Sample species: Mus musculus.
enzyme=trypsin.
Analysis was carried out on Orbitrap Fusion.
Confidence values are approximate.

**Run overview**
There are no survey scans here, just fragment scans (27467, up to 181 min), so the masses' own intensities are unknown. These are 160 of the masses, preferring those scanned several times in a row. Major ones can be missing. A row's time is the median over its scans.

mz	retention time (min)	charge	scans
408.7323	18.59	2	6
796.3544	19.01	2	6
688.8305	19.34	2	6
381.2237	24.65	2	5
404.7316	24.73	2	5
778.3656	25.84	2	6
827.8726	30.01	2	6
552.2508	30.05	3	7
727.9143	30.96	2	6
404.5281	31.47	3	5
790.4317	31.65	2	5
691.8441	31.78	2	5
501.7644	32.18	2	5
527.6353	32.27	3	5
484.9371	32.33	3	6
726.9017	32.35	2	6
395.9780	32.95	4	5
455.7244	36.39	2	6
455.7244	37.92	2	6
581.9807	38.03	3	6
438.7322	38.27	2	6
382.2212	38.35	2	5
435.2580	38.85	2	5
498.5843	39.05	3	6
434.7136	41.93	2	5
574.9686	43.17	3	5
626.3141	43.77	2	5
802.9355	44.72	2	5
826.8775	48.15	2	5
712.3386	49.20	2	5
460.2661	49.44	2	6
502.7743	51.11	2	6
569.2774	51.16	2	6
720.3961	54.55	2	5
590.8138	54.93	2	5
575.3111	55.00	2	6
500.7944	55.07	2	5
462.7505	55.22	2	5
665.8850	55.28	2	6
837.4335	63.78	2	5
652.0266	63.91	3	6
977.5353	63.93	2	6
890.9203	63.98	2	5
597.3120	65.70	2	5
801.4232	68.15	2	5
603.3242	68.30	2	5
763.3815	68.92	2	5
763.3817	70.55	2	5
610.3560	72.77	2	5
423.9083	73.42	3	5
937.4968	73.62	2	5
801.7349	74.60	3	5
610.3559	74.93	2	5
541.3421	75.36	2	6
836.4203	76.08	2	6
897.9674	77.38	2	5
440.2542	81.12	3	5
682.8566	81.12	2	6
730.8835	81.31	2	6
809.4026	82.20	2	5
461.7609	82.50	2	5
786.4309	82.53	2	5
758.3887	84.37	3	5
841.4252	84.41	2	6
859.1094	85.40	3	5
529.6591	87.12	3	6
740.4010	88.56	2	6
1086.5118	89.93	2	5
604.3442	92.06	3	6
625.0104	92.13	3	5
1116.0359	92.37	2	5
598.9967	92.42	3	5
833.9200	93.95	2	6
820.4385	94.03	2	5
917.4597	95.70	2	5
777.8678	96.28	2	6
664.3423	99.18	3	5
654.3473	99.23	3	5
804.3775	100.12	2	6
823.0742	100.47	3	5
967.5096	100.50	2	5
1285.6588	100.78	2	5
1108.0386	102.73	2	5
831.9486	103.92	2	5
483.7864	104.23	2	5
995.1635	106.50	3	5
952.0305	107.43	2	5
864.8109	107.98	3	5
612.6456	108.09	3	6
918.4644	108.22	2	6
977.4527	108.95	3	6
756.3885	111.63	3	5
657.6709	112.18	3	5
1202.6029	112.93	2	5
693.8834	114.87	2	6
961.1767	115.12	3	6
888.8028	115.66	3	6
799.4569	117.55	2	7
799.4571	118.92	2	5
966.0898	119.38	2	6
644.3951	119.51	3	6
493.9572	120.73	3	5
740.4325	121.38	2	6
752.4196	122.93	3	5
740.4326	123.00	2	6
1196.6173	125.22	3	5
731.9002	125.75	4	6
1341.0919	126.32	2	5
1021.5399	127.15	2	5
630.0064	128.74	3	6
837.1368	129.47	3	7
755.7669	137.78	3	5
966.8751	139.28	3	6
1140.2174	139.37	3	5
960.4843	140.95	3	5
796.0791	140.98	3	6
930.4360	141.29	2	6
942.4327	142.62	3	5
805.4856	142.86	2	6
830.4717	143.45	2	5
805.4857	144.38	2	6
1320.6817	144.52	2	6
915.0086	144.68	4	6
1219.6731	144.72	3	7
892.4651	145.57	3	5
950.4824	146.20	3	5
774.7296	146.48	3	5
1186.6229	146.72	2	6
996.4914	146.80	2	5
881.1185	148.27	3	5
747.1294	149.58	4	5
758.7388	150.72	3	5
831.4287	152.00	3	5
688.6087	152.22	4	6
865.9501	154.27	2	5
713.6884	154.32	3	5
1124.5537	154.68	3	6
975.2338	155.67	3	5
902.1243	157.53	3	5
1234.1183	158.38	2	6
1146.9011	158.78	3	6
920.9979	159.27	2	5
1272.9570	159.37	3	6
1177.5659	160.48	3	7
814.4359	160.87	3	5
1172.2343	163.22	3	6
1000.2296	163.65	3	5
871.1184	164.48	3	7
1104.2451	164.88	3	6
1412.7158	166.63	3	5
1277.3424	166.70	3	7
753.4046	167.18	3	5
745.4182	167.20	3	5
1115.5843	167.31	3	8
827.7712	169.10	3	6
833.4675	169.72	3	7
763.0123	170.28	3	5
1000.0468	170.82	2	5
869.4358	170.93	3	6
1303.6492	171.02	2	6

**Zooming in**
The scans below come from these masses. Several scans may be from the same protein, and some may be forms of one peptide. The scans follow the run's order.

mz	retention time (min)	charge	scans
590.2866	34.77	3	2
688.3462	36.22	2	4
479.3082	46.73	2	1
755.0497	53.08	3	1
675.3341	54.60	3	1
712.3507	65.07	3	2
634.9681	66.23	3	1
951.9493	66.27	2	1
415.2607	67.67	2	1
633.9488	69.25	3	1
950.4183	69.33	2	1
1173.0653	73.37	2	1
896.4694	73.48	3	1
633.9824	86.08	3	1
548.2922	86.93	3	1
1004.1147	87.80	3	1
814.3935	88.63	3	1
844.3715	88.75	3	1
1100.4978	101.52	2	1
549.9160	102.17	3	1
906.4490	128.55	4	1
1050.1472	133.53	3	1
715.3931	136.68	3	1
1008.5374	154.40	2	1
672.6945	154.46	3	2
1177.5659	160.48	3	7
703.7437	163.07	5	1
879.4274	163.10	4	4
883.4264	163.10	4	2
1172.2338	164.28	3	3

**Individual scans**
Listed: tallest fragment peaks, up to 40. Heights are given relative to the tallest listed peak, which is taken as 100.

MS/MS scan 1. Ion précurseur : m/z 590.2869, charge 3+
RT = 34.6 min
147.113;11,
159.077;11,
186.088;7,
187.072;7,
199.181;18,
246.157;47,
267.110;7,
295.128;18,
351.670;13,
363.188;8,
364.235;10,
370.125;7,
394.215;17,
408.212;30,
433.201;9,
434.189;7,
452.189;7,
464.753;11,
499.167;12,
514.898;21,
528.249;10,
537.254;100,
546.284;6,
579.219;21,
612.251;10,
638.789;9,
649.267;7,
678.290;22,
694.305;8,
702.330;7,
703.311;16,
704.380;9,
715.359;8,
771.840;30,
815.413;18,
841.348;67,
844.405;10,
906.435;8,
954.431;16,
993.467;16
Proposed peptide: LIHEGGAHIYVC[+58.0055]GDAR, probability 0.90
Source protein: NADPH--cytochrome P450 reductase (Por, P37040)
Interpreted peaks: 159.077 int EG-28, 186.088 int GGA, 187.072 int EG, 199.181 a2, 246.157 y2, 267.110 int HE, 364.235 b3, 408.212 b8^2, 464.753 b9^2, 514.898 y14^3, 546.284 b10^2, 579.219 y5, 638.789 y12^2, 678.290 y6, 694.305 y13-18^2, 703.311 y13^2, 771.840 y14^2, 815.413 b8, 841.348 y7, 954.431 y8

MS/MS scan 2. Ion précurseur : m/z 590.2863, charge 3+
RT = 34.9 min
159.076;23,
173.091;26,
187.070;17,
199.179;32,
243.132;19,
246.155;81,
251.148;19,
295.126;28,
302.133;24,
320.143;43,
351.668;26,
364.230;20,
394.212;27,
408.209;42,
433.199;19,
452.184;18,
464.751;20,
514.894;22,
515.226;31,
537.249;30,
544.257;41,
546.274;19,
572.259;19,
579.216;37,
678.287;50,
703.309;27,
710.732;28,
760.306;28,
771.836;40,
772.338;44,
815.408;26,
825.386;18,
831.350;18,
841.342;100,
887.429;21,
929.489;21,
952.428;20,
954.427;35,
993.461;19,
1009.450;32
Same precursor as scan 1 and at about the same time. Shared peaks include that scan's y2, y5, y6, y7, y8, y13^2, y14^2 and y14^3.
Proposed peptide: LIHEGGAHIYVC[+58.0055]GDAR, probability 0.90
Source protein: NADPH--cytochrome P450 reductase (Por, P37040)
Interpreted peaks: 159.076 int EG-28, 187.070 int EG, 199.179 a2, 246.155 y2, 251.148 int IH, 364.230 b3, 408.209 b8^2, 464.751 b9^2, 514.894 y14^3, 515.226 y14^3 M+1, 537.249 y9-18^2, 546.274 b10^2, 579.216 y5, 678.287 y6, 703.309 y13^2, 771.836 y14^2, 772.338 y14^2 M+1, 815.408 b8, 841.342 y7, 954.427 y8

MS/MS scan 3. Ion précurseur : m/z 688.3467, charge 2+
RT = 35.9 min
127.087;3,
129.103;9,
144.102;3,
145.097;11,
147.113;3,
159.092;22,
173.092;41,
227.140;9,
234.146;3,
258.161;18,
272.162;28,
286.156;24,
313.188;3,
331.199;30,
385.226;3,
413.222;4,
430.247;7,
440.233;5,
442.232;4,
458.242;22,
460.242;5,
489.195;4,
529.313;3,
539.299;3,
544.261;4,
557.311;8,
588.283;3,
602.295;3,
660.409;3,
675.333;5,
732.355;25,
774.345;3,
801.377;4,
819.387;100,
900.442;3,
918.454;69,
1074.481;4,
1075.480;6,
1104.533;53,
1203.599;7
Proposed peptide: TAVWVSGSQEPSK, probability 0.99
Source protein: Endothelial protein C receptor (Procr, Q64695)
Interpreted peaks: 129.103 y1-18, 145.097 a2, 147.113 y1, 159.092 imm. W, 173.092 b2, 234.146 y2, 258.161 int VW-28, 272.162 b3, 286.156 int VW, 313.188 y3-18, 331.199 y3, 385.226 int VWV, 430.247 a4, 440.233 b4-18, 442.232 y4-18, 458.242 b4, 460.242 y4, 529.313 a5, 539.299 b5-18, 544.261 y10-17^2, 557.311 b5, 675.333 y6, 732.355 y7, 801.377 y8-18, 819.387 y8, 900.442 y9-18, 918.454 y9, 1104.533 y10, 1203.599 y11

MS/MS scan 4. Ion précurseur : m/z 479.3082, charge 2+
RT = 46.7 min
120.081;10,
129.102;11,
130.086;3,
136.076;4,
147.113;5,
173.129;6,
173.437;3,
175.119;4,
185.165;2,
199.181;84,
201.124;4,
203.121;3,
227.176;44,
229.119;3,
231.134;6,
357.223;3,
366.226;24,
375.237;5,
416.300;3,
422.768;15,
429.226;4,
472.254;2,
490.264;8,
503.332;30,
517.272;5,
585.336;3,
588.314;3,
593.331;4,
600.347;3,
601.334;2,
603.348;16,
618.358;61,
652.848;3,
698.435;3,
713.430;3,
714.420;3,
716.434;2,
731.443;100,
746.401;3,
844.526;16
Proposed peptide: LLIDSLRK, probability 0.99
Source protein: Alpha-1,6-mannosyl-glycoprotein 2-beta-N-acetylglucosaminyltransferase (Mgat2, Q921V5)
Interpreted peaks: 129.102 y1-18, 130.086 y1-17, 147.113 y1, 173.129 int SL-28, 199.181 a2, 201.124 int SL, 227.176 b2, 229.119 int ID, 357.223 y6-18^2, 366.226 y6^2, 416.300 y3, 422.768 y7^2, 472.254 int DSLR, 503.332 y4, 600.347 y5-18, 601.334 y5-17, 618.358 y5, 713.430 y6-18, 714.420 y6-17, 731.443 y6, 844.526 y7

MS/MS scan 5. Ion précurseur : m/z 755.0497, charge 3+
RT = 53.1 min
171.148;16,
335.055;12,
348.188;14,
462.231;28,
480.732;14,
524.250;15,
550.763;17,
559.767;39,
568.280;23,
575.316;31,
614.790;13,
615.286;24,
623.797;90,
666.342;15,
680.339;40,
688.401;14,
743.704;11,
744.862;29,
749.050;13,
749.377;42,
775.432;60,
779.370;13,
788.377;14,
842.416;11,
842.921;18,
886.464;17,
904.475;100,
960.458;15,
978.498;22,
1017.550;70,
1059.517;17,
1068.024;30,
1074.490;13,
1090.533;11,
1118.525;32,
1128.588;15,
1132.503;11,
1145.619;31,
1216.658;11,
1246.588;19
Proposed peptide: KTC[+58.0055]RPSTQSAQIESLLNSNK, probability 0.90
Source protein: Alpha-1,6-mannosyl-glycoprotein 2-beta-N-acetylglucosaminyltransferase (Mgat2, Q921V5)
Interpreted peaks: 348.188 y3, 462.231 y4, 480.732 b8^2, 524.250 b9^2, 550.763 b10-18^2, 559.767 b10^2, 575.316 y5, 614.790 b11-18^2, 615.286 b11-17^2, 623.797 b11^2, 680.339 b12^2, 688.401 y6, 744.862 b13^2, 749.050 precursor-18^3, 749.377 precursor-17^3, 775.432 y7, 779.370 b14-18^2, 788.377 b14^2, 886.464 y8-18, 904.475 y8, 960.458 b8, 1017.550 y9, 1059.517 y19-17^2, 1068.024 y19^2, 1090.533 a10, 1118.525 b10, 1128.588 y10-17, 1145.619 y10, 1216.658 y11, 1246.588 b11

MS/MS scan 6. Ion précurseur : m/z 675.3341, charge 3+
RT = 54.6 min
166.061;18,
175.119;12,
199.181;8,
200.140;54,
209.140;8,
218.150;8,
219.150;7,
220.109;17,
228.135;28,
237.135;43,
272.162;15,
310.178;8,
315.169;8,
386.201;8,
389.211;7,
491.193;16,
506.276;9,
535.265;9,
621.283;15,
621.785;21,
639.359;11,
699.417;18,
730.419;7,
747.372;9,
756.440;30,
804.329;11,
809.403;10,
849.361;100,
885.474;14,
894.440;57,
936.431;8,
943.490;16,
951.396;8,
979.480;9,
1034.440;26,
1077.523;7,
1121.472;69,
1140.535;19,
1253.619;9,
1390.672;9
Proposed peptide: VHPNSVHIC[+58.0055]AVAVEYEAK, probability 0.90
Source protein: NADPH--cytochrome P450 reductase (Por, P37040)
Interpreted peaks: 200.140 y2-18, 209.140 a2, 218.150 y2, 237.135 b2, 386.201 b7^2, 535.265 b5, 621.283 y5-18, 809.403 y7, 894.440 y16^2, 1140.535 y10, 1253.619 y11, 1390.672 y12

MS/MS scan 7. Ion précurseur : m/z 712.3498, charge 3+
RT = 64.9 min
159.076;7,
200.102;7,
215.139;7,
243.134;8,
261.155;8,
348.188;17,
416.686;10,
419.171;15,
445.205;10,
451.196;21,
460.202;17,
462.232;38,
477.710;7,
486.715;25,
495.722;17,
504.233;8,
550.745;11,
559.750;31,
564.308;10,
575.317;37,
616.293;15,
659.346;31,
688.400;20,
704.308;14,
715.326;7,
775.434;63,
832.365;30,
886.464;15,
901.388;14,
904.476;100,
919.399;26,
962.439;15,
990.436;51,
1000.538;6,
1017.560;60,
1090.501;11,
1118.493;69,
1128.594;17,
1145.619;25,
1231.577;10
Against scan 5, the neutral mass is about 128.10 Da lighter. Shared peaks include scan 5's y3, y4, y5, y6, y7, y8, y9 and y10. Shifted by that mass, divided by the ion's charge: that scan's b8 to 832.365 (b7 here), b8^2 to 416.686 (b7^2 here), b9^2 to 460.202 (b8^2 here), b10 to 990.436 (b9 here), b10^2 to 495.722 (b9^2 here).
Proposed peptide: TC[+58.0055]RPSTQSAQIESLLNSNK, probability 0.90
Source protein: Alpha-1,6-mannosyl-glycoprotein 2-beta-N-acetylglucosaminyltransferase (Mgat2, Q921V5)
Interpreted peaks: 159.076 int SA, 200.102 int AQ, 215.139 int IE-28, 243.134 int IE, 261.155 y2, 348.188 y3, 416.686 b7^2, 419.171 b3, 445.205 y4-17, 451.196 b8-18^2, 460.202 b8^2, 462.232 y4, 486.715 b9-18^2, 495.722 b9^2, 550.745 b10-18^2, 559.750 b10^2, 564.308 y10-18^2, 575.317 y5, 616.293 b11^2, 688.400 y6, 704.308 b6, 715.326 b13-18^2, 775.434 y7, 832.365 b7, 886.464 y8-18, 901.388 b8-18, 904.476 y8, 919.399 b8, 962.439 a9, 990.436 b9, 1000.538 y9-17, 1017.560 y9, 1090.501 a10, 1118.493 b10, 1128.594 y10-17, 1145.619 y10, 1231.577 b11

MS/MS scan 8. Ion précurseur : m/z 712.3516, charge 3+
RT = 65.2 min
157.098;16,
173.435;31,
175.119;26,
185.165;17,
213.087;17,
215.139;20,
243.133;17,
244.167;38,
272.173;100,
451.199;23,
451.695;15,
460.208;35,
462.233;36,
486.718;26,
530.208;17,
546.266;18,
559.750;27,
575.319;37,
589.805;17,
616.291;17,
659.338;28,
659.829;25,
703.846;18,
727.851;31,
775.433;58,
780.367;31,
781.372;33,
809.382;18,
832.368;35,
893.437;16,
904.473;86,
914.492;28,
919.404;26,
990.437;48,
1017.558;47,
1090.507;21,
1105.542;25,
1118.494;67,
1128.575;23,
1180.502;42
The same precursor as scan 7 and at about the same time. Shared peaks include scan 7's b10, b10^2, b11^2, y4, y5, y7, y8 and y9.
Proposed peptide: TC[+58.0055]RPSTQSAQIESLLNSNK, probability 0.90
Source protein: Alpha-1,6-mannosyl-glycoprotein 2-beta-N-acetylglucosaminyltransferase (Mgat2, Q921V5)
Interpreted peaks: 215.139 int IE-28, 243.133 int IE, 451.199 b8-18^2, 451.695 b8-17^2, 460.208 b8^2, 462.233 y4, 486.718 b9-18^2, 559.750 b10^2, 575.319 y5, 616.291 b11^2, 775.433 y7, 832.368 b7, 904.473 y8, 919.404 b8, 990.437 b9, 1017.558 y9, 1090.507 a10, 1118.494 b10, 1128.575 y10-17

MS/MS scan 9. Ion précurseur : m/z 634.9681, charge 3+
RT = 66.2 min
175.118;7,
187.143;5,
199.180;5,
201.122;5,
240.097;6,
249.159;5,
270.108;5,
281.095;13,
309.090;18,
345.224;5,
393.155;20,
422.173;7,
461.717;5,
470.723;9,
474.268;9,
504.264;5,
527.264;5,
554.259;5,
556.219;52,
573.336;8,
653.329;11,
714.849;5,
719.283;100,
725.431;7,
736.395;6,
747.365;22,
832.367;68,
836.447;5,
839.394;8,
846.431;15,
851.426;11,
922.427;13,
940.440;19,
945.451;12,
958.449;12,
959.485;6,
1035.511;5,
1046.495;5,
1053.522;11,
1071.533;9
Proposed peptide: EQGKEVGETLLYYGC[+58.0055]R, probability 0.90
Source protein: NADPH--cytochrome P450 reductase (Por, P37040)
Interpreted peaks: 175.118 y1, 240.097 b2-18, 393.155 y3, 470.723 b9-18^2, 527.264 b10-18^2, 554.259 b5-18, 556.219 y4, 653.329 b6-18, 719.283 y5, 747.365 b13-17^2, 832.367 y6, 839.394 b8-18, 940.440 b9-18, 945.451 y7, 958.449 b9, 1046.495 y8, 1053.522 b10-18, 1071.533 b10

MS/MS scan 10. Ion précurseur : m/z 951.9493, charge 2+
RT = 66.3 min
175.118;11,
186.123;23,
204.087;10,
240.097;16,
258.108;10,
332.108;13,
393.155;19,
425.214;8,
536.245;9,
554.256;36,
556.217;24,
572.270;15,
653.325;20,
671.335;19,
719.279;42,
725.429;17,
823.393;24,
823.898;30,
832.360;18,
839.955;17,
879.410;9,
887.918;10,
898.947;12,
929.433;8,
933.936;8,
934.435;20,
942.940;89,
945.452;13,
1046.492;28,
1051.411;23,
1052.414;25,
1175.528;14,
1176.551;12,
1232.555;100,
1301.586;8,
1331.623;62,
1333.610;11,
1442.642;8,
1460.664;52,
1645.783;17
The same neutral mass as scan 9, in a different charge state and at about the same time. The peaks in common include scan 9's y1, y3, y4, y5, y6, y7 and y8.
Proposed peptide: EQGKEVGETLLYYGC[+58.0055]R, probability 0.90
Source protein: NADPH--cytochrome P450 reductase (Por, P37040)
Interpreted peaks: 175.118 y1, 186.123 int GK, 240.097 b2-18, 258.108 b2, 393.155 y3, 425.214 b4-18, 554.256 b5-18, 556.217 y4, 572.270 b5, 653.325 b6-18, 671.335 b6, 719.279 y5, 823.393 y14^2, 823.898 y14^2 M+1, 832.360 y6, 942.940 precursor-18^2, 945.452 y7, 1046.492 y8, 1175.528 y9, 1176.551 y9 M+1, 1232.555 y10, 1331.623 y11, 1442.642 y12-18, 1460.664 y12, 1645.783 y14

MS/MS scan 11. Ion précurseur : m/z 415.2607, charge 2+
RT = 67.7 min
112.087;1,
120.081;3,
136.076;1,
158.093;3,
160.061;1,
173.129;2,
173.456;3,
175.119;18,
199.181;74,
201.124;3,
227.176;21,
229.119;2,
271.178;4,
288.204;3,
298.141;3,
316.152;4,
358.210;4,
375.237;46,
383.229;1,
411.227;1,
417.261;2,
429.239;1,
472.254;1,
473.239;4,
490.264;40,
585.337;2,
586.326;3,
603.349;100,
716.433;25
Relative to scan 4, the neutral mass is about 128.10 Da lighter. The peaks in common include scan 4's b2. Moved by the same mass: scan 4's y3 to 288.204 (y2 here), y4 to 375.237 (y3 here), y5 to 490.264 (y4 here), y6 to 603.349 (y5 here), y7 to 716.433 (y6 here).
Proposed peptide: LLIDSLR, probability 0.98
Source protein: Alpha-1,6-mannosyl-glycoprotein 2-beta-N-acetylglucosaminyltransferase (Mgat2, Q921V5) (or a close relative)
Interpreted peaks: 112.087 imm. R-17, 158.093 y1-17, 173.129 int SL-28, 175.119 y1, 199.181 a2, 201.124 int SL, 227.176 b2, 229.119 int ID, 271.178 y2-17, 288.204 y2, 298.141 int IDS-18, 316.152 int IDS, 358.210 y3-17, 375.237 y3, 429.239 int LIDS, 472.254 y4-18, 473.239 y4-17, 490.264 y4, 585.337 y5-18, 586.326 y5-17, 603.349 y5, 716.433 y6

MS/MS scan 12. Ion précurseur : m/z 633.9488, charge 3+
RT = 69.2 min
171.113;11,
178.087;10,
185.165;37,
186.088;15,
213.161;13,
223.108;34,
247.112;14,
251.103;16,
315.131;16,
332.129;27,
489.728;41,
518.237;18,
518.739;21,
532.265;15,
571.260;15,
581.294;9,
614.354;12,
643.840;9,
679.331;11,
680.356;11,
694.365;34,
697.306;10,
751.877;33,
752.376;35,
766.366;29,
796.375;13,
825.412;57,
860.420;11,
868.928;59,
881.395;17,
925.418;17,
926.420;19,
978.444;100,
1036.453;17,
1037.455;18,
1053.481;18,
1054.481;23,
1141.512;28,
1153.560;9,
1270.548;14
Proposed peptide: LGC[+58.0055]INAEYPDSFGHYR, probability 0.90
Source protein: Alpha-1,6-mannosyl-glycoprotein 2-beta-N-acetylglucosaminyltransferase (Mgat2, Q921V5)
Interpreted peaks: 171.113 b2, 315.131 int NAE, 332.129 b3, 489.728 y8^2, 532.265 y4, 571.260 y9^2, 679.331 y5, 766.366 y6, 881.395 y7, 978.444 y8, 1141.512 y9, 1270.548 y10

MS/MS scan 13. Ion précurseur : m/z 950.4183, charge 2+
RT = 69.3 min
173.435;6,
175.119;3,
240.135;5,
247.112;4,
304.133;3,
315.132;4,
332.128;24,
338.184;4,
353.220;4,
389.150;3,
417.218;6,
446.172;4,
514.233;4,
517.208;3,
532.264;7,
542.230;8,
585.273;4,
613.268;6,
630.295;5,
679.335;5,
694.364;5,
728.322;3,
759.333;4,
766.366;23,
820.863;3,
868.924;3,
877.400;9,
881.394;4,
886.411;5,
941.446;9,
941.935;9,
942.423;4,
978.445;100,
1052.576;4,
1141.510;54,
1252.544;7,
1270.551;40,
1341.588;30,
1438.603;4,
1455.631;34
The same neutral mass as scan 12, in a different charge state and at about the same time. Recurring here: scan 12's b3, y4, y5, y6, y7, y8, y9 and y10.
Proposed peptide: LGC[+58.0055]INAEYPDSFGHYR, probability 0.90
Source protein: Alpha-1,6-mannosyl-glycoprotein 2-beta-N-acetylglucosaminyltransferase (Mgat2, Q921V5)
Interpreted peaks: 175.119 y1, 304.133 a3, 315.132 int NAE, 332.128 b3, 338.184 y2, 389.150 int C[+58.0055]IN, 446.172 int GC[+58.0055]IN, 532.264 y4, 542.230 b5-17, 613.268 b6-17, 630.295 b6, 679.335 y5, 728.322 y12^2, 759.333 b7, 766.366 y6, 881.394 y7, 978.445 y8, 1141.510 y9, 1252.544 y10-18, 1270.551 y10, 1341.588 y11, 1438.603 y12-17, 1455.631 y12

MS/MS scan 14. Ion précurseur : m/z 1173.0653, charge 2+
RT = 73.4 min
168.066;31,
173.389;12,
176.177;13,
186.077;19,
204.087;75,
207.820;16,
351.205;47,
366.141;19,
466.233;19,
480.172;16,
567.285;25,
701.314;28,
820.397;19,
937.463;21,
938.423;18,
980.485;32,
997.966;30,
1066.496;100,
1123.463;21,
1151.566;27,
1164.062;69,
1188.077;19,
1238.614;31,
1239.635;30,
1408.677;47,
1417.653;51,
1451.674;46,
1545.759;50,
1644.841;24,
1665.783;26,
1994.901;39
Proposed peptide: AAQDSDLVKHEVDQELTDGFK, probability 0.99
Source protein: Torsin-1A-interacting protein 1 (Tor1aip1, Q921T2)
Interpreted peaks: 351.205 y3, 466.233 y4, 567.285 y5, 701.314 b7, 937.463 y8, 980.485 y17^2, 997.966 b18^2, 1151.566 y10, 1164.062 precursor-18^2, 1408.677 b13, 1417.653 y12, 1545.759 y13, 1644.841 y14, 1665.783 b15, 1994.901 b18

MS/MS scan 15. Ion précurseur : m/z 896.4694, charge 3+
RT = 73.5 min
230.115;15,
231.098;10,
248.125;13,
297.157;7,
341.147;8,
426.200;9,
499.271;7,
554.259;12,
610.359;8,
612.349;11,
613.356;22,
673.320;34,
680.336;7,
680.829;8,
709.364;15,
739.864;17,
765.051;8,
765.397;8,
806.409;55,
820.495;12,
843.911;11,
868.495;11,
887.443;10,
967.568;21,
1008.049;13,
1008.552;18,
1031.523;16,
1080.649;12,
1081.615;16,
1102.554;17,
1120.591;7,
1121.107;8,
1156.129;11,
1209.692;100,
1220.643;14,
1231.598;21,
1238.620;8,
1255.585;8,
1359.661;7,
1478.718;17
Proposed peptide: KPPSVTPIFLEPPPKEEGAPGAAEQT, probability 0.90
Source protein: Protein O-linked-mannose beta-1,2-N-acetylglucosaminyltransferase 1 (Pomgnt1, Q91X88)
Interpreted peaks: 230.115 y2-18, 231.098 y2-17, 248.125 y2, 297.157 int APGA, 426.200 int PGAAE, 554.259 int PGAAEQ, 610.359 b6, 673.320 y7, 739.864 y15^2, 820.495 b8, 967.568 b9, 1008.049 b19^2, 1008.552 b19^2 M+1, 1080.649 b10, 1120.591 b22^2, 1121.107 b22^2 M+1, 1156.129 b23^2, 1209.692 b11, 1220.643 b24^2, 1478.718 y15

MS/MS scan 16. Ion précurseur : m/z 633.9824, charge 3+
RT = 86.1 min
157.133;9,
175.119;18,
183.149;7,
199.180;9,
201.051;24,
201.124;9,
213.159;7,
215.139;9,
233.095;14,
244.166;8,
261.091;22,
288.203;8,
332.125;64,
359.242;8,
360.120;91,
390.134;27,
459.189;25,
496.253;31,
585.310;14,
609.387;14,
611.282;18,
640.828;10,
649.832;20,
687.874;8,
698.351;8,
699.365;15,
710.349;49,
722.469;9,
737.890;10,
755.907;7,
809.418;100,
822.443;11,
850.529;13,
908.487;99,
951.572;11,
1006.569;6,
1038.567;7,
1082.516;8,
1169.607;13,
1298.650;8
Proposed peptide: MEEIVEGC[+58.0055]TGALHILAR, probability 0.90
Source protein: Junction plakoglobin (Jup, Q02257) (or a close relative)
Interpreted peaks: 175.119 y1, 233.095 a2, 261.091 b2, 359.242 y3, 390.134 b3, 585.310 y11^2, 609.387 y5, 640.828 y12-18^2, 649.832 y12^2, 699.365 y13^2, 722.469 y6, 755.907 y14^2, 850.529 y8, 951.572 y9, 1169.607 y11, 1298.650 y12

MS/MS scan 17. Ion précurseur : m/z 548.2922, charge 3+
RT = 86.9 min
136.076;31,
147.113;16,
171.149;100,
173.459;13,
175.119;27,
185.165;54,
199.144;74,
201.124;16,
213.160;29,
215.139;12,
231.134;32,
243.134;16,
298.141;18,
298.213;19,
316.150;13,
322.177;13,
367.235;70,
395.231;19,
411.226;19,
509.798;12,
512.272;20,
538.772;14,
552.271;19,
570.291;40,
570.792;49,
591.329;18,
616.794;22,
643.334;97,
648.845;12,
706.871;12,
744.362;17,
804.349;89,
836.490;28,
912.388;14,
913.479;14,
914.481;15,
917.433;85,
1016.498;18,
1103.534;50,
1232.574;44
Proposed peptide: VVVIESVLC[+58.0055]PSHFR, probability 0.90
Source protein: Actin-related protein 10 (Actr10, Q9QZB7)
Interpreted peaks: 171.149 a2, 175.119 y1, 185.165 int VI-28, 199.144 b2, 213.160 int VI, 215.139 int IE-28, 243.134 int IE, 298.141 int ESV-18, 298.213 b3, 316.150 int ESV, 552.271 y9^2, 616.794 y10^2, 643.334 y5, 804.349 y6, 917.433 y7, 1016.498 y8, 1103.534 y9, 1232.574 y10

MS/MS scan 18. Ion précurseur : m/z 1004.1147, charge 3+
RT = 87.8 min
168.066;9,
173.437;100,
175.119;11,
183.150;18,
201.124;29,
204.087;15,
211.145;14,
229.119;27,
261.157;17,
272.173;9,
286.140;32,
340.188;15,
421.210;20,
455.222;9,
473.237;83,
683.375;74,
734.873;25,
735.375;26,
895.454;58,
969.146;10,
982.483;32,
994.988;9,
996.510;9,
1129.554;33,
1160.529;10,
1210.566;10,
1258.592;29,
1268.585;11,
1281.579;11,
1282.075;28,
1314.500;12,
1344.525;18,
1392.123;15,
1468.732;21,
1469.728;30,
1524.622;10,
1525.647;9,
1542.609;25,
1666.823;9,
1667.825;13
Proposed peptide: VEGYGSVC[+58.0055]SC[+58.0055]KDPTPIEFSPDPLPDNK, probability 0.90
Source protein: Protein O-linked-mannose beta-1,2-N-acetylglucosaminyltransferase 1 (Pomgnt1, Q91X88)
Interpreted peaks: 183.150 int PI-28, 201.124 a2, 211.145 int PI, 229.119 b2, 261.157 y2, 286.140 b3, 340.188 int PIE, 455.222 y4-18, 473.237 y4, 683.375 y6, 734.873 y13^2, 735.375 y13^2 M+1, 895.454 y8, 982.483 y9, 1129.554 y10, 1258.592 y11, 1281.579 y23^2, 1282.075 y23^2 M+1, 1344.525 b12, 1468.732 y13, 1469.728 y13 M+1, 1542.609 b14, 1666.823 y15, 1667.825 y15 M+1

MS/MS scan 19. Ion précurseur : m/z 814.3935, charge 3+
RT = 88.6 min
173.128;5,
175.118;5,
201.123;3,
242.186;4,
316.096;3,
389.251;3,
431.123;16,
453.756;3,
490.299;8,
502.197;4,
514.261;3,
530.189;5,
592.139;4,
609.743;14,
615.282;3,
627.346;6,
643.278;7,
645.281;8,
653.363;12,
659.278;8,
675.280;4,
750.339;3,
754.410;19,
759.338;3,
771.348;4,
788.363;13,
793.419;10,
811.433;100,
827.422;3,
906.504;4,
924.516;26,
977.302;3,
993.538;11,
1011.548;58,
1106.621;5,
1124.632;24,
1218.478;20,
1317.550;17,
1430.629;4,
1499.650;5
Proposed peptide: LKQQEC[+58.0055]PGC[+58.0055]DVLSLGTYTTIR, probability 0.90
Source protein: Alpha-1,6-mannosyl-glycoprotein 2-beta-N-acetylglucosaminyltransferase (Mgat2, Q921V5)
Interpreted peaks: 173.128 int LS-28, 175.118 y1, 201.123 int LS, 242.186 b2, 316.096 int C[+58.0055]PG, 389.251 y3, 431.123 int PGC[+58.0055]D, 453.756 y8-18^2, 490.299 y4, 514.261 int KQQE, 530.189 int PGC[+58.0055]DV, 609.743 b10^2, 627.346 b5, 643.278 int PGC[+58.0055]DVL, 653.363 y5, 659.278 b11^2, 754.410 y6, 759.338 b13^2, 788.363 b6, 793.419 y7-18, 811.433 y7, 906.504 y8-18, 924.516 y8, 993.538 y9-18, 1011.548 y9, 1106.621 y10-18, 1124.632 y10, 1218.478 b10, 1317.550 b11, 1430.629 b12, 1499.650 b13-18

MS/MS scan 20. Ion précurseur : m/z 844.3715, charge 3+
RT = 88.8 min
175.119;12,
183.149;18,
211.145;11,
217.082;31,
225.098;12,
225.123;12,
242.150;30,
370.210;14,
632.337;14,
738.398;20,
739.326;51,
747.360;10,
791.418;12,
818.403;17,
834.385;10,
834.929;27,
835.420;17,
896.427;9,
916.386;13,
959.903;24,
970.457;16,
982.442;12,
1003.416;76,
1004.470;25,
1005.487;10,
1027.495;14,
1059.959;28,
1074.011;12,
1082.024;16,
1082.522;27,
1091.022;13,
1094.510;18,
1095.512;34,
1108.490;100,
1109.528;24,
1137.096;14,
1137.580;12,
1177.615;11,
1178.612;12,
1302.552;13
Proposed peptide: TDVPLSSAEEAEC[+58.0055]HWADTELNR, probability 0.90
Source protein: Protein O-linked-mannose beta-1,2-N-acetylglucosaminyltransferase 1 (Pomgnt1, Q91X88)
Interpreted peaks: 175.119 y1, 183.149 int PL-28, 211.145 int PL, 217.082 b2, 632.337 y5, 739.326 y19^3, 747.360 y6, 818.403 y7, 916.386 y15^2, 959.903 y16^2, 1003.416 y17^2, 1004.470 y8, 1005.487 y8 M+1, 1059.959 y18^2, 1108.490 y19^2, 1302.552 y10

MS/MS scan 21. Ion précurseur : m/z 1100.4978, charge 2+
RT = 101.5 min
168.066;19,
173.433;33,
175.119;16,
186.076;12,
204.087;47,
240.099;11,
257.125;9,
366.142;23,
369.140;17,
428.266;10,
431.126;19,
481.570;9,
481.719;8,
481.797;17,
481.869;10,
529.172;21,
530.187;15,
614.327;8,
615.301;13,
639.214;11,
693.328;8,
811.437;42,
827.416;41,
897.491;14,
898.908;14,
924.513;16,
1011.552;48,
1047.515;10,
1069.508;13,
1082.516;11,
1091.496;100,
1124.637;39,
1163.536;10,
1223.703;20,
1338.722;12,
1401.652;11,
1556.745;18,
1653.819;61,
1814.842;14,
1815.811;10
Relative to scan 19, this peptide measures about 241.18 Da lighter. Shared peaks include scan 19's y1, y7, y8, y9 and y10.
Proposed peptide: QQEC[+58.0055]PGC[+58.0055]DVLSLGTYTTIR, probability 0.90
Source protein: Alpha-1,6-mannosyl-glycoprotein 2-beta-N-acetylglucosaminyltransferase (Mgat2, Q921V5)
Interpreted peaks: 175.119 y1, 240.099 b2-17, 257.125 b2, 369.140 b3-17, 431.126 int PGC[+58.0055]D, 529.172 b4-18, 530.187 int PGC[+58.0055]DV, 811.437 y7, 827.416 y15^2, 898.908 y16-18^2, 924.513 y8, 1011.552 y9, 1091.496 precursor-18^2, 1124.637 y10, 1223.703 y11, 1338.722 y12, 1556.745 y14, 1653.819 y15, 1814.842 y16

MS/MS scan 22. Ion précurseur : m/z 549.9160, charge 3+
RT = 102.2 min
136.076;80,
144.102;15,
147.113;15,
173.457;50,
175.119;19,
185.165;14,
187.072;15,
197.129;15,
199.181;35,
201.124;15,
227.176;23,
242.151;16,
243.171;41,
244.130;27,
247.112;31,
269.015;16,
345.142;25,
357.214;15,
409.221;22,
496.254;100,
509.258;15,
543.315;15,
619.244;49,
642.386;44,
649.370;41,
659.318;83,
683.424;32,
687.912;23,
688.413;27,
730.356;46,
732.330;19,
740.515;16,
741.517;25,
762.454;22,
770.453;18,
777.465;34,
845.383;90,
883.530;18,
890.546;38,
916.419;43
Proposed peptide: C[+58.0055]LSEQIADAYSSFR, probability 0.90
Source protein: Torsin-1A-interacting protein 1 (Tor1aip1, Q921T2)
Interpreted peaks: 136.076 imm. Y, 175.119 y1, 187.072 int AD, 201.124 int LS, 242.151 int QI, 247.112 a2, 345.142 int SEQ, 409.221 y3, 496.254 y4, 619.244 b5, 659.318 y5, 730.356 y6, 732.330 b6, 845.383 y7, 916.419 y8

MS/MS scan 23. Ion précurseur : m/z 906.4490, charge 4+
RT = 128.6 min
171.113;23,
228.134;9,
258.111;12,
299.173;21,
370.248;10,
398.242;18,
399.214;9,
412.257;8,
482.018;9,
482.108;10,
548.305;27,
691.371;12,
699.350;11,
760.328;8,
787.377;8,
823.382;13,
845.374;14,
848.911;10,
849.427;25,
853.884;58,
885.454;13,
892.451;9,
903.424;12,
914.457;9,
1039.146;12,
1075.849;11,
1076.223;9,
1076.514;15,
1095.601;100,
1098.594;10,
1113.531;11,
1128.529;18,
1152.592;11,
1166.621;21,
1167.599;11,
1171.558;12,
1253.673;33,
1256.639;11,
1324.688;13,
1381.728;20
Proposed peptide: VAAGVLC[+58.0055]ELAQDKEAADAIDAEGASAPLMELLHSR, probability 0.90
Source protein: Junction plakoglobin (Jup, Q02257)
Interpreted peaks: 171.113 b2, 228.134 int AGV, 258.111 int AAD, 299.173 b4, 370.248 a5, 398.242 b5, 399.214 y3, 548.305 y9^2, 691.371 y13^2, 848.911 y16^2, 885.454 y7, 914.457 b9, 1075.849 y30^3, 1095.601 y9, 1113.531 b11, 1166.621 y10, 1253.673 y11, 1324.688 y12, 1381.728 y13

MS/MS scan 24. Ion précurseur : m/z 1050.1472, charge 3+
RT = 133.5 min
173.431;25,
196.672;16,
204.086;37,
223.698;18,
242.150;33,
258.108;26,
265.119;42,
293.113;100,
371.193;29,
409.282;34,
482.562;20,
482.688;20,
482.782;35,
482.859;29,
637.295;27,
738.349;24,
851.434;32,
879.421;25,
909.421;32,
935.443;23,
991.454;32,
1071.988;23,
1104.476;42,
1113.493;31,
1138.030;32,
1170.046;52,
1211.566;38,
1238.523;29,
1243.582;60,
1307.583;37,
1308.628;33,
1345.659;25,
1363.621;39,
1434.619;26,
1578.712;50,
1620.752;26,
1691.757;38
Proposed peptide: YELQEFLQDTC[+58.0055]VEFLENHITTQNM[+15.9949]K via the M+1 peak, probability 0.75 or YELQEFLQ[+0.9840]DTC[+58.0055]VEFLENHITTQNM[+15.9949]K, probability 0.10
Deamidation and a 13C precursor both add about 1 Da.
Source protein: Endothelial protein C receptor (Procr, Q64695)
Interpreted peaks (best match): 265.119 a2, 293.113 b2, 371.193 int ELQ, 637.295 y5, 738.349 y6, 851.434 y7, 991.454 y16^2, 1104.476 y18-17^2, 1307.583 y21^2, 1620.752 y13

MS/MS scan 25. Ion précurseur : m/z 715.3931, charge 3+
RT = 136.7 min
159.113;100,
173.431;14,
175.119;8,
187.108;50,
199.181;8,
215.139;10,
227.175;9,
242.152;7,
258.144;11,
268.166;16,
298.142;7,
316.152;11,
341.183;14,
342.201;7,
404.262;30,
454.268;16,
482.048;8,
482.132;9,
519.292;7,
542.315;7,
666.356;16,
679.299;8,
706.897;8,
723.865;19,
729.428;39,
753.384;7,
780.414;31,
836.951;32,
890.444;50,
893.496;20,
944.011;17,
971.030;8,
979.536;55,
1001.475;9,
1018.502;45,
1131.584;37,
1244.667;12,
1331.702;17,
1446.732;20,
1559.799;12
Proposed peptide: SVATLILDSLLQC[+58.0055]PIDTRK, probability 0.90
Source protein: Actin-related protein 10 (Actr10, Q9QZB7)
Interpreted peaks: 159.113 a2, 187.108 b2, 199.181 int LI-28, 215.139 int TL, 227.175 int LI, 242.152 int LQ, 258.144 b3, 298.142 int LDS-18, 316.152 int LDS, 341.183 b4-18, 342.201 int ILD, 404.262 y3, 454.268 b5-18, 519.292 y4, 666.356 y11^2, 723.865 y12^2, 729.428 y6, 780.414 y13^2, 836.951 y14^2, 890.444 y7, 893.496 y15^2, 944.011 y16^2, 971.030 y17-17^2, 979.536 y17^2, 1001.475 y8-17, 1018.502 y8, 1131.584 y9, 1244.667 y10, 1331.702 y11, 1446.732 y12, 1559.799 y13

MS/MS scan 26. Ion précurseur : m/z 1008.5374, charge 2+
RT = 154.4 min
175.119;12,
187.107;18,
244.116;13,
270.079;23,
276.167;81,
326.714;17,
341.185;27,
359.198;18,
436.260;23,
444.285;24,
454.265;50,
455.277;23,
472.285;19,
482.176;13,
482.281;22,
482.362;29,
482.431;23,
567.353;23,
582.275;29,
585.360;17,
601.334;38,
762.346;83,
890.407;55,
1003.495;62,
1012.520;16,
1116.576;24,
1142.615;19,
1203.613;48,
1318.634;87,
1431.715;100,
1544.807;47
Relative to scan 25, the neutral mass is about 128.10 Da lighter. Recurring here: scan 25's b2. Moved by the same mass: that scan's y3 to 276.167 (y2 here), y6 to 601.334 (y5 here), y7 to 762.346 (y6 here), y8 to 890.407 (y7 here), y9 to 1003.495 (y8 here).
Proposed peptide: SVATLILDSLLQC[+58.0055]PIDTR, probability 0.90
Source protein: Actin-related protein 10 (Actr10, Q9QZB7)
Interpreted peaks: 175.119 y1, 187.107 b2, 276.167 y2, 341.185 b4-18, 359.198 b4, 444.285 a5, 454.265 b5-18, 472.285 b5, 567.353 b6-18, 585.360 b6, 601.334 y5, 762.346 y6, 890.407 y7, 1003.495 y8, 1116.576 y9, 1203.613 y10, 1318.634 y11, 1431.715 y12, 1544.807 y13

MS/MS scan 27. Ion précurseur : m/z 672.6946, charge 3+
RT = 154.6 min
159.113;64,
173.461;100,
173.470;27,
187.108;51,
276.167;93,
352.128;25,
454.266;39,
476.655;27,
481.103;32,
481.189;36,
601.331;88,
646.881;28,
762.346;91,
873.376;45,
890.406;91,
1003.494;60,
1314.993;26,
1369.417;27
Same neutral mass as scan 26, in a different charge state and at about the same time. Recurring here: that scan's b2, y2, y5, y6, y7 and y8.
Proposed peptide: SVATLILDSLLQC[+58.0055]PIDTR, probability 0.90
Source protein: Actin-related protein 10 (Actr10, Q9QZB7)
Interpreted peaks: 159.113 a2, 187.108 b2, 276.167 y2, 454.266 b5-18, 601.331 y5, 762.346 y6, 873.376 y7-17, 890.406 y7, 1003.494 y8

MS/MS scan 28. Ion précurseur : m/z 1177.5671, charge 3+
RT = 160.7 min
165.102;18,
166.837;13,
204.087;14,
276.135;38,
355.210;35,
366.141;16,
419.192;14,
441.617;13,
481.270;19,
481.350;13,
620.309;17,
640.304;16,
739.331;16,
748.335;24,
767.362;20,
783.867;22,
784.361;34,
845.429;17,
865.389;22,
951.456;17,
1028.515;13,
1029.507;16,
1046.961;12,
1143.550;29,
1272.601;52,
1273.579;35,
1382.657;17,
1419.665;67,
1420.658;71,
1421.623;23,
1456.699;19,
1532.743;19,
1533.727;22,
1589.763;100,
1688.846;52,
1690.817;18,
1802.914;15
Proposed peptide: FQSSAVM[+15.9949]ALQEASEAYLVGLFEDTNLC[+58.0055]AIHAK, probability 0.90
Source protein: Histone H3.2 (H3c2, P84228)
Interpreted peaks: 276.135 b2, 355.210 y3, 620.309 b6, 767.362 b7, 951.456 b9, 1028.515 y9, 1029.507 y9 M+1, 1143.550 y10, 1272.601 y11, 1382.657 y25^2, 1419.665 y12, 1420.658 y12 M+1, 1532.743 y13, 1533.727 y13 M+1, 1589.763 y14, 1688.846 y15

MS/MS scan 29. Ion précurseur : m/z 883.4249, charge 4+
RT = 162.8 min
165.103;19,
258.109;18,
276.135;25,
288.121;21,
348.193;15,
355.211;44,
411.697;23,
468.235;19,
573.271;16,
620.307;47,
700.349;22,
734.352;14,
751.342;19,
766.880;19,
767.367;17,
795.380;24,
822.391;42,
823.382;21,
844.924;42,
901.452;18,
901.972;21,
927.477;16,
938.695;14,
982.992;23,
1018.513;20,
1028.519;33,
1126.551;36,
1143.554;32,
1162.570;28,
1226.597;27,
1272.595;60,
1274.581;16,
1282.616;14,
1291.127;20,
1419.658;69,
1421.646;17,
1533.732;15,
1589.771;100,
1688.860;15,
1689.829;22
Same neutral mass as scan 28, in a different charge state, but 2 min later. The peaks in common include scan 28's b2, b6, y3, y9, y10, y11, y12 and y14.
Proposed peptide: FQSSAVM[+15.9949]ALQEASEAYLVGLFEDTNLC[+58.0055]AIHAK, probability 0.90
Source protein: Histone H3.2 (H3c2, P84228)
Interpreted peaks: 258.109 int QE, 276.135 b2, 288.121 int EAS, 348.193 int AYL, 355.211 y3, 620.307 b6, 700.349 y6, 766.880 y13^2, 795.380 y14^2, 844.924 y15^2, 927.477 y8, 982.992 y17^2, 1018.513 y18^2, 1028.519 y9, 1126.551 y20^2, 1143.554 y10, 1226.597 y22^2, 1272.595 y11, 1419.658 y12, 1589.771 y14

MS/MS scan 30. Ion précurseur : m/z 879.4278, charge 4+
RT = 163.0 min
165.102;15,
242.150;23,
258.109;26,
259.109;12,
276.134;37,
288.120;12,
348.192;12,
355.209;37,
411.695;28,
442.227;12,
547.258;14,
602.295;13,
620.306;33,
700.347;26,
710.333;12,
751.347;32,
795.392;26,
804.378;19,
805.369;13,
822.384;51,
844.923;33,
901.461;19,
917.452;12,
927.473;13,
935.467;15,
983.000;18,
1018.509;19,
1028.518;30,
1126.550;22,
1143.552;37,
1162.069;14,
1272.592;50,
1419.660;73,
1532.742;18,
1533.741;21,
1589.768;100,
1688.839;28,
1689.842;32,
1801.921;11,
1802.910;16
Compared with scan 29, this peptide measures about 15.99 Da lighter. Shared peaks include scan 29's y11, y12, y14, y14^2, y15^2, y17^2, y18^2 and y20^2.
Proposed peptide: FQSSAVMALQEASEAYLVGLFEDTNLC[+58.0055]AIHAK, probability 0.90
Source protein: Histone H3.2 (H3c2, P84228)
Interpreted peaks: 242.150 int LQ, 258.109 int QE, 259.109 b2-17, 276.134 b2, 288.120 int EAS, 348.192 int AYL, 355.209 y3, 442.227 int ALQE, 602.295 b6-18, 620.306 b6, 700.347 y6, 710.333 y12^2, 751.347 b7, 795.392 y14^2, 804.378 b8-18, 805.369 b8-18 M+1, 822.384 b8, 844.923 y15^2, 901.461 y16^2, 917.452 b9-18, 927.473 y8, 935.467 b9, 983.000 y17^2, 1018.509 y18^2, 1028.518 y9, 1126.550 y20^2, 1143.552 y10, 1162.069 y21^2, 1272.592 y11, 1419.660 y12, 1532.742 y13, 1533.741 y13 M+1, 1589.768 y14, 1688.839 y15, 1689.842 y15 M+1, 1801.921 y16, 1802.910 y16 M+1

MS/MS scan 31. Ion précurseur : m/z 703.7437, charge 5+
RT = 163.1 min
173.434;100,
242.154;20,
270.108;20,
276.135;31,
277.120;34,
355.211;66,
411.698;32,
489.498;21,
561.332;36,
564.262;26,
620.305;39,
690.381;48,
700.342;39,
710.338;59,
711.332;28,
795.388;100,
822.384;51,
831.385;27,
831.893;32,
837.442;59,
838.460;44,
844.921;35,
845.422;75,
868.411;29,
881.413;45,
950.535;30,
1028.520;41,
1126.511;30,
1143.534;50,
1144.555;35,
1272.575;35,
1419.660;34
Same neutral mass as scan 30, at another charge and at about the same time. Recurring here: that scan's b8, y3, y6, y9, y12, y12^2, y14^2 and y15^2.
Proposed peptide: FQSSAVMALQEASEAYLVGLFEDTNLC[+58.0055]AIHAK, probability 0.90
Source protein: Histone H3.2 (H3c2, P84228)
Interpreted peaks: 242.154 int LQ, 276.135 b2, 277.120 int FE, 355.211 y3, 620.305 b6, 700.342 y6, 710.338 y12^2, 795.388 y14^2, 822.384 b8, 844.921 y15^2, 1028.520 y9, 1419.660 y12

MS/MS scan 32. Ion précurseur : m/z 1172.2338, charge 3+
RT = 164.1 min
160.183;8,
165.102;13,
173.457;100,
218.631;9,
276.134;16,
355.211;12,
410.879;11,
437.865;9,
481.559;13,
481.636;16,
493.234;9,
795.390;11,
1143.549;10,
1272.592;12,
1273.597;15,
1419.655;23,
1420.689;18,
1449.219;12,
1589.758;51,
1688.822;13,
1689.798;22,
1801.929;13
The same neutral mass as scan 30, at another charge. The peaks in common include scan 30's y3, y10, y11, y12, y14, y14^2, y15 and y16.
Proposed peptide: FQSSAVMALQEASEAYLVGLFEDTNLC[+58.0055]AIHAK, probability 0.90
Source protein: Histone H3.2 (H3c2, P84228)
Interpreted peaks: 276.134 b2, 355.211 y3, 795.390 y14^2, 1143.549 y10, 1272.592 y11, 1273.597 y11 M+1, 1419.655 y12, 1589.758 y14, 1688.822 y15, 1689.798 y15 M+1, 1801.929 y16

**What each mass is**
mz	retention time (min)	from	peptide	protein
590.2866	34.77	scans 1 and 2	LIHEGGAHIYVC[+58.0055]GDAR	Por
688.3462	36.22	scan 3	TAVWVSGSQEPSK	Procr
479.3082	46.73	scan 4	LLIDSLRK	Mgat2
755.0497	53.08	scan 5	KTC[+58.0055]RPSTQSAQIESLLNSNK	Mgat2
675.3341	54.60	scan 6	VHPNSVHIC[+58.0055]AVAVEYEAK	Por
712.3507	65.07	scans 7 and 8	TC[+58.0055]RPSTQSAQIESLLNSNK	Mgat2
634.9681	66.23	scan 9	EQGKEVGETLLYYGC[+58.0055]R	Por
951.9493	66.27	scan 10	EQGKEVGETLLYYGC[+58.0055]R	Por
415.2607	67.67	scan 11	LLIDSLR	Mgat2 (or a close relative)
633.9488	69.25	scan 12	LGC[+58.0055]INAEYPDSFGHYR	Mgat2
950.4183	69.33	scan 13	LGC[+58.0055]INAEYPDSFGHYR	Mgat2
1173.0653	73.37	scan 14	AAQDSDLVKHEVDQELTDGFK	Tor1aip1
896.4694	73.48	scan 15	KPPSVTPIFLEPPPKEEGAPGAAEQT	Pomgnt1
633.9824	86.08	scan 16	MEEIVEGC[+58.0055]TGALHILAR	Jup (or a close relative)
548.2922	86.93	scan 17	VVVIESVLC[+58.0055]PSHFR	Actr10
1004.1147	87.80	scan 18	VEGYGSVC[+58.0055]SC[+58.0055]KDPTPIEFSPDPLPDNK	Pomgnt1
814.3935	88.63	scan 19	LKQQEC[+58.0055]PGC[+58.0055]DVLSLGTYTTIR	Mgat2
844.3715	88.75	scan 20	TDVPLSSAEEAEC[+58.0055]HWADTELNR	Pomgnt1
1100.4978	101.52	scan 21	QQEC[+58.0055]PGC[+58.0055]DVLSLGTYTTIR	Mgat2
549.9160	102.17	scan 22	C[+58.0055]LSEQIADAYSSFR	Tor1aip1
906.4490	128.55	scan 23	VAAGVLC[+58.0055]ELAQDKEAADAIDAEGASAPLMELLHSR	Jup
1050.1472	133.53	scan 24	YELQEFLQDTC[+58.0055]VEFLENHITTQNM[+15.9949]K via the M+1 peak (uncertain)	Procr
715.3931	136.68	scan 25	SVATLILDSLLQC[+58.0055]PIDTRK	Actr10
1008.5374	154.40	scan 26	SVATLILDSLLQC[+58.0055]PIDTR	Actr10
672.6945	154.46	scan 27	SVATLILDSLLQC[+58.0055]PIDTR	Actr10
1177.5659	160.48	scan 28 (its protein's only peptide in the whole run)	FQSSAVM[+15.9949]ALQEASEAYLVGLFEDTNLC[+58.0055]AIHAK	H3c2 (rests on one peptide)
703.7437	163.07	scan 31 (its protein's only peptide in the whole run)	FQSSAVMALQEASEAYLVGLFEDTNLC[+58.0055]AIHAK	H3c2 (rests on one peptide)
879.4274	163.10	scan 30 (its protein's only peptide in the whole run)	FQSSAVMALQEASEAYLVGLFEDTNLC[+58.0055]AIHAK	H3c2 (rests on one peptide)
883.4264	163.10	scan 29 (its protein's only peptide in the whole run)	FQSSAVM[+15.9949]ALQEASEAYLVGLFEDTNLC[+58.0055]AIHAK	H3c2 (rests on one peptide)
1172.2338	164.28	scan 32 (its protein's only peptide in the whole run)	FQSSAVMALQEASEAYLVGLFEDTNLC[+58.0055]AIHAK	H3c2 (rests on one peptide)

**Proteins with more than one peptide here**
- Scans 1, 2, 6, 9 and 10: 3 peptides of NADPH--cytochrome P450 reductase (Por, P37040). These scans cover residues 464-481, 552-567 and 619-634 of its 678 residues.
- Scans 3 and 24: 2 peptides of Endothelial protein C receptor (Procr, Q64695). These scans cover residues 151-163 and 180-204 of its 242 residues.
- Scans 4, 5, 7, 8, 11, 12, 13, 19 and 21: 7 peptides of Alpha-1,6-mannosyl-glycoprotein 2-beta-N-acetylglucosaminyltransferase (Mgat2, Q921V5). These scans cover residues 128-135, 203-218, 273-293 and 379-398 of its 442 residues. 1 of the peptides could also come from a close relative.
- Scans 14 and 22: 2 peptides of Torsin-1A-interacting protein 1 (Tor1aip1, Q921T2). These scans cover residues 436-449 and 462-482 of its 595 residues.
- Scans 15, 18 and 20: 3 peptides of Protein O-linked-mannose beta-1,2-N-acetylglucosaminyltransferase 1 (Pomgnt1, Q91X88). These scans cover residues 242-263, 272-298 and 635-660 of its 660 residues.
- Scans 16 and 23: 2 peptides of Junction plakoglobin (Jup, Q02257). These scans cover residues 556-572 and 603-637 of its 745 residues. 1 of the peptides could also come from a close relative.
- Scans 17, 25, 26 and 27: 3 peptides of Actin-related protein 10 (Actr10, Q9QZB7). These scans cover residues 89-102 and 279-297 of its 417 residues.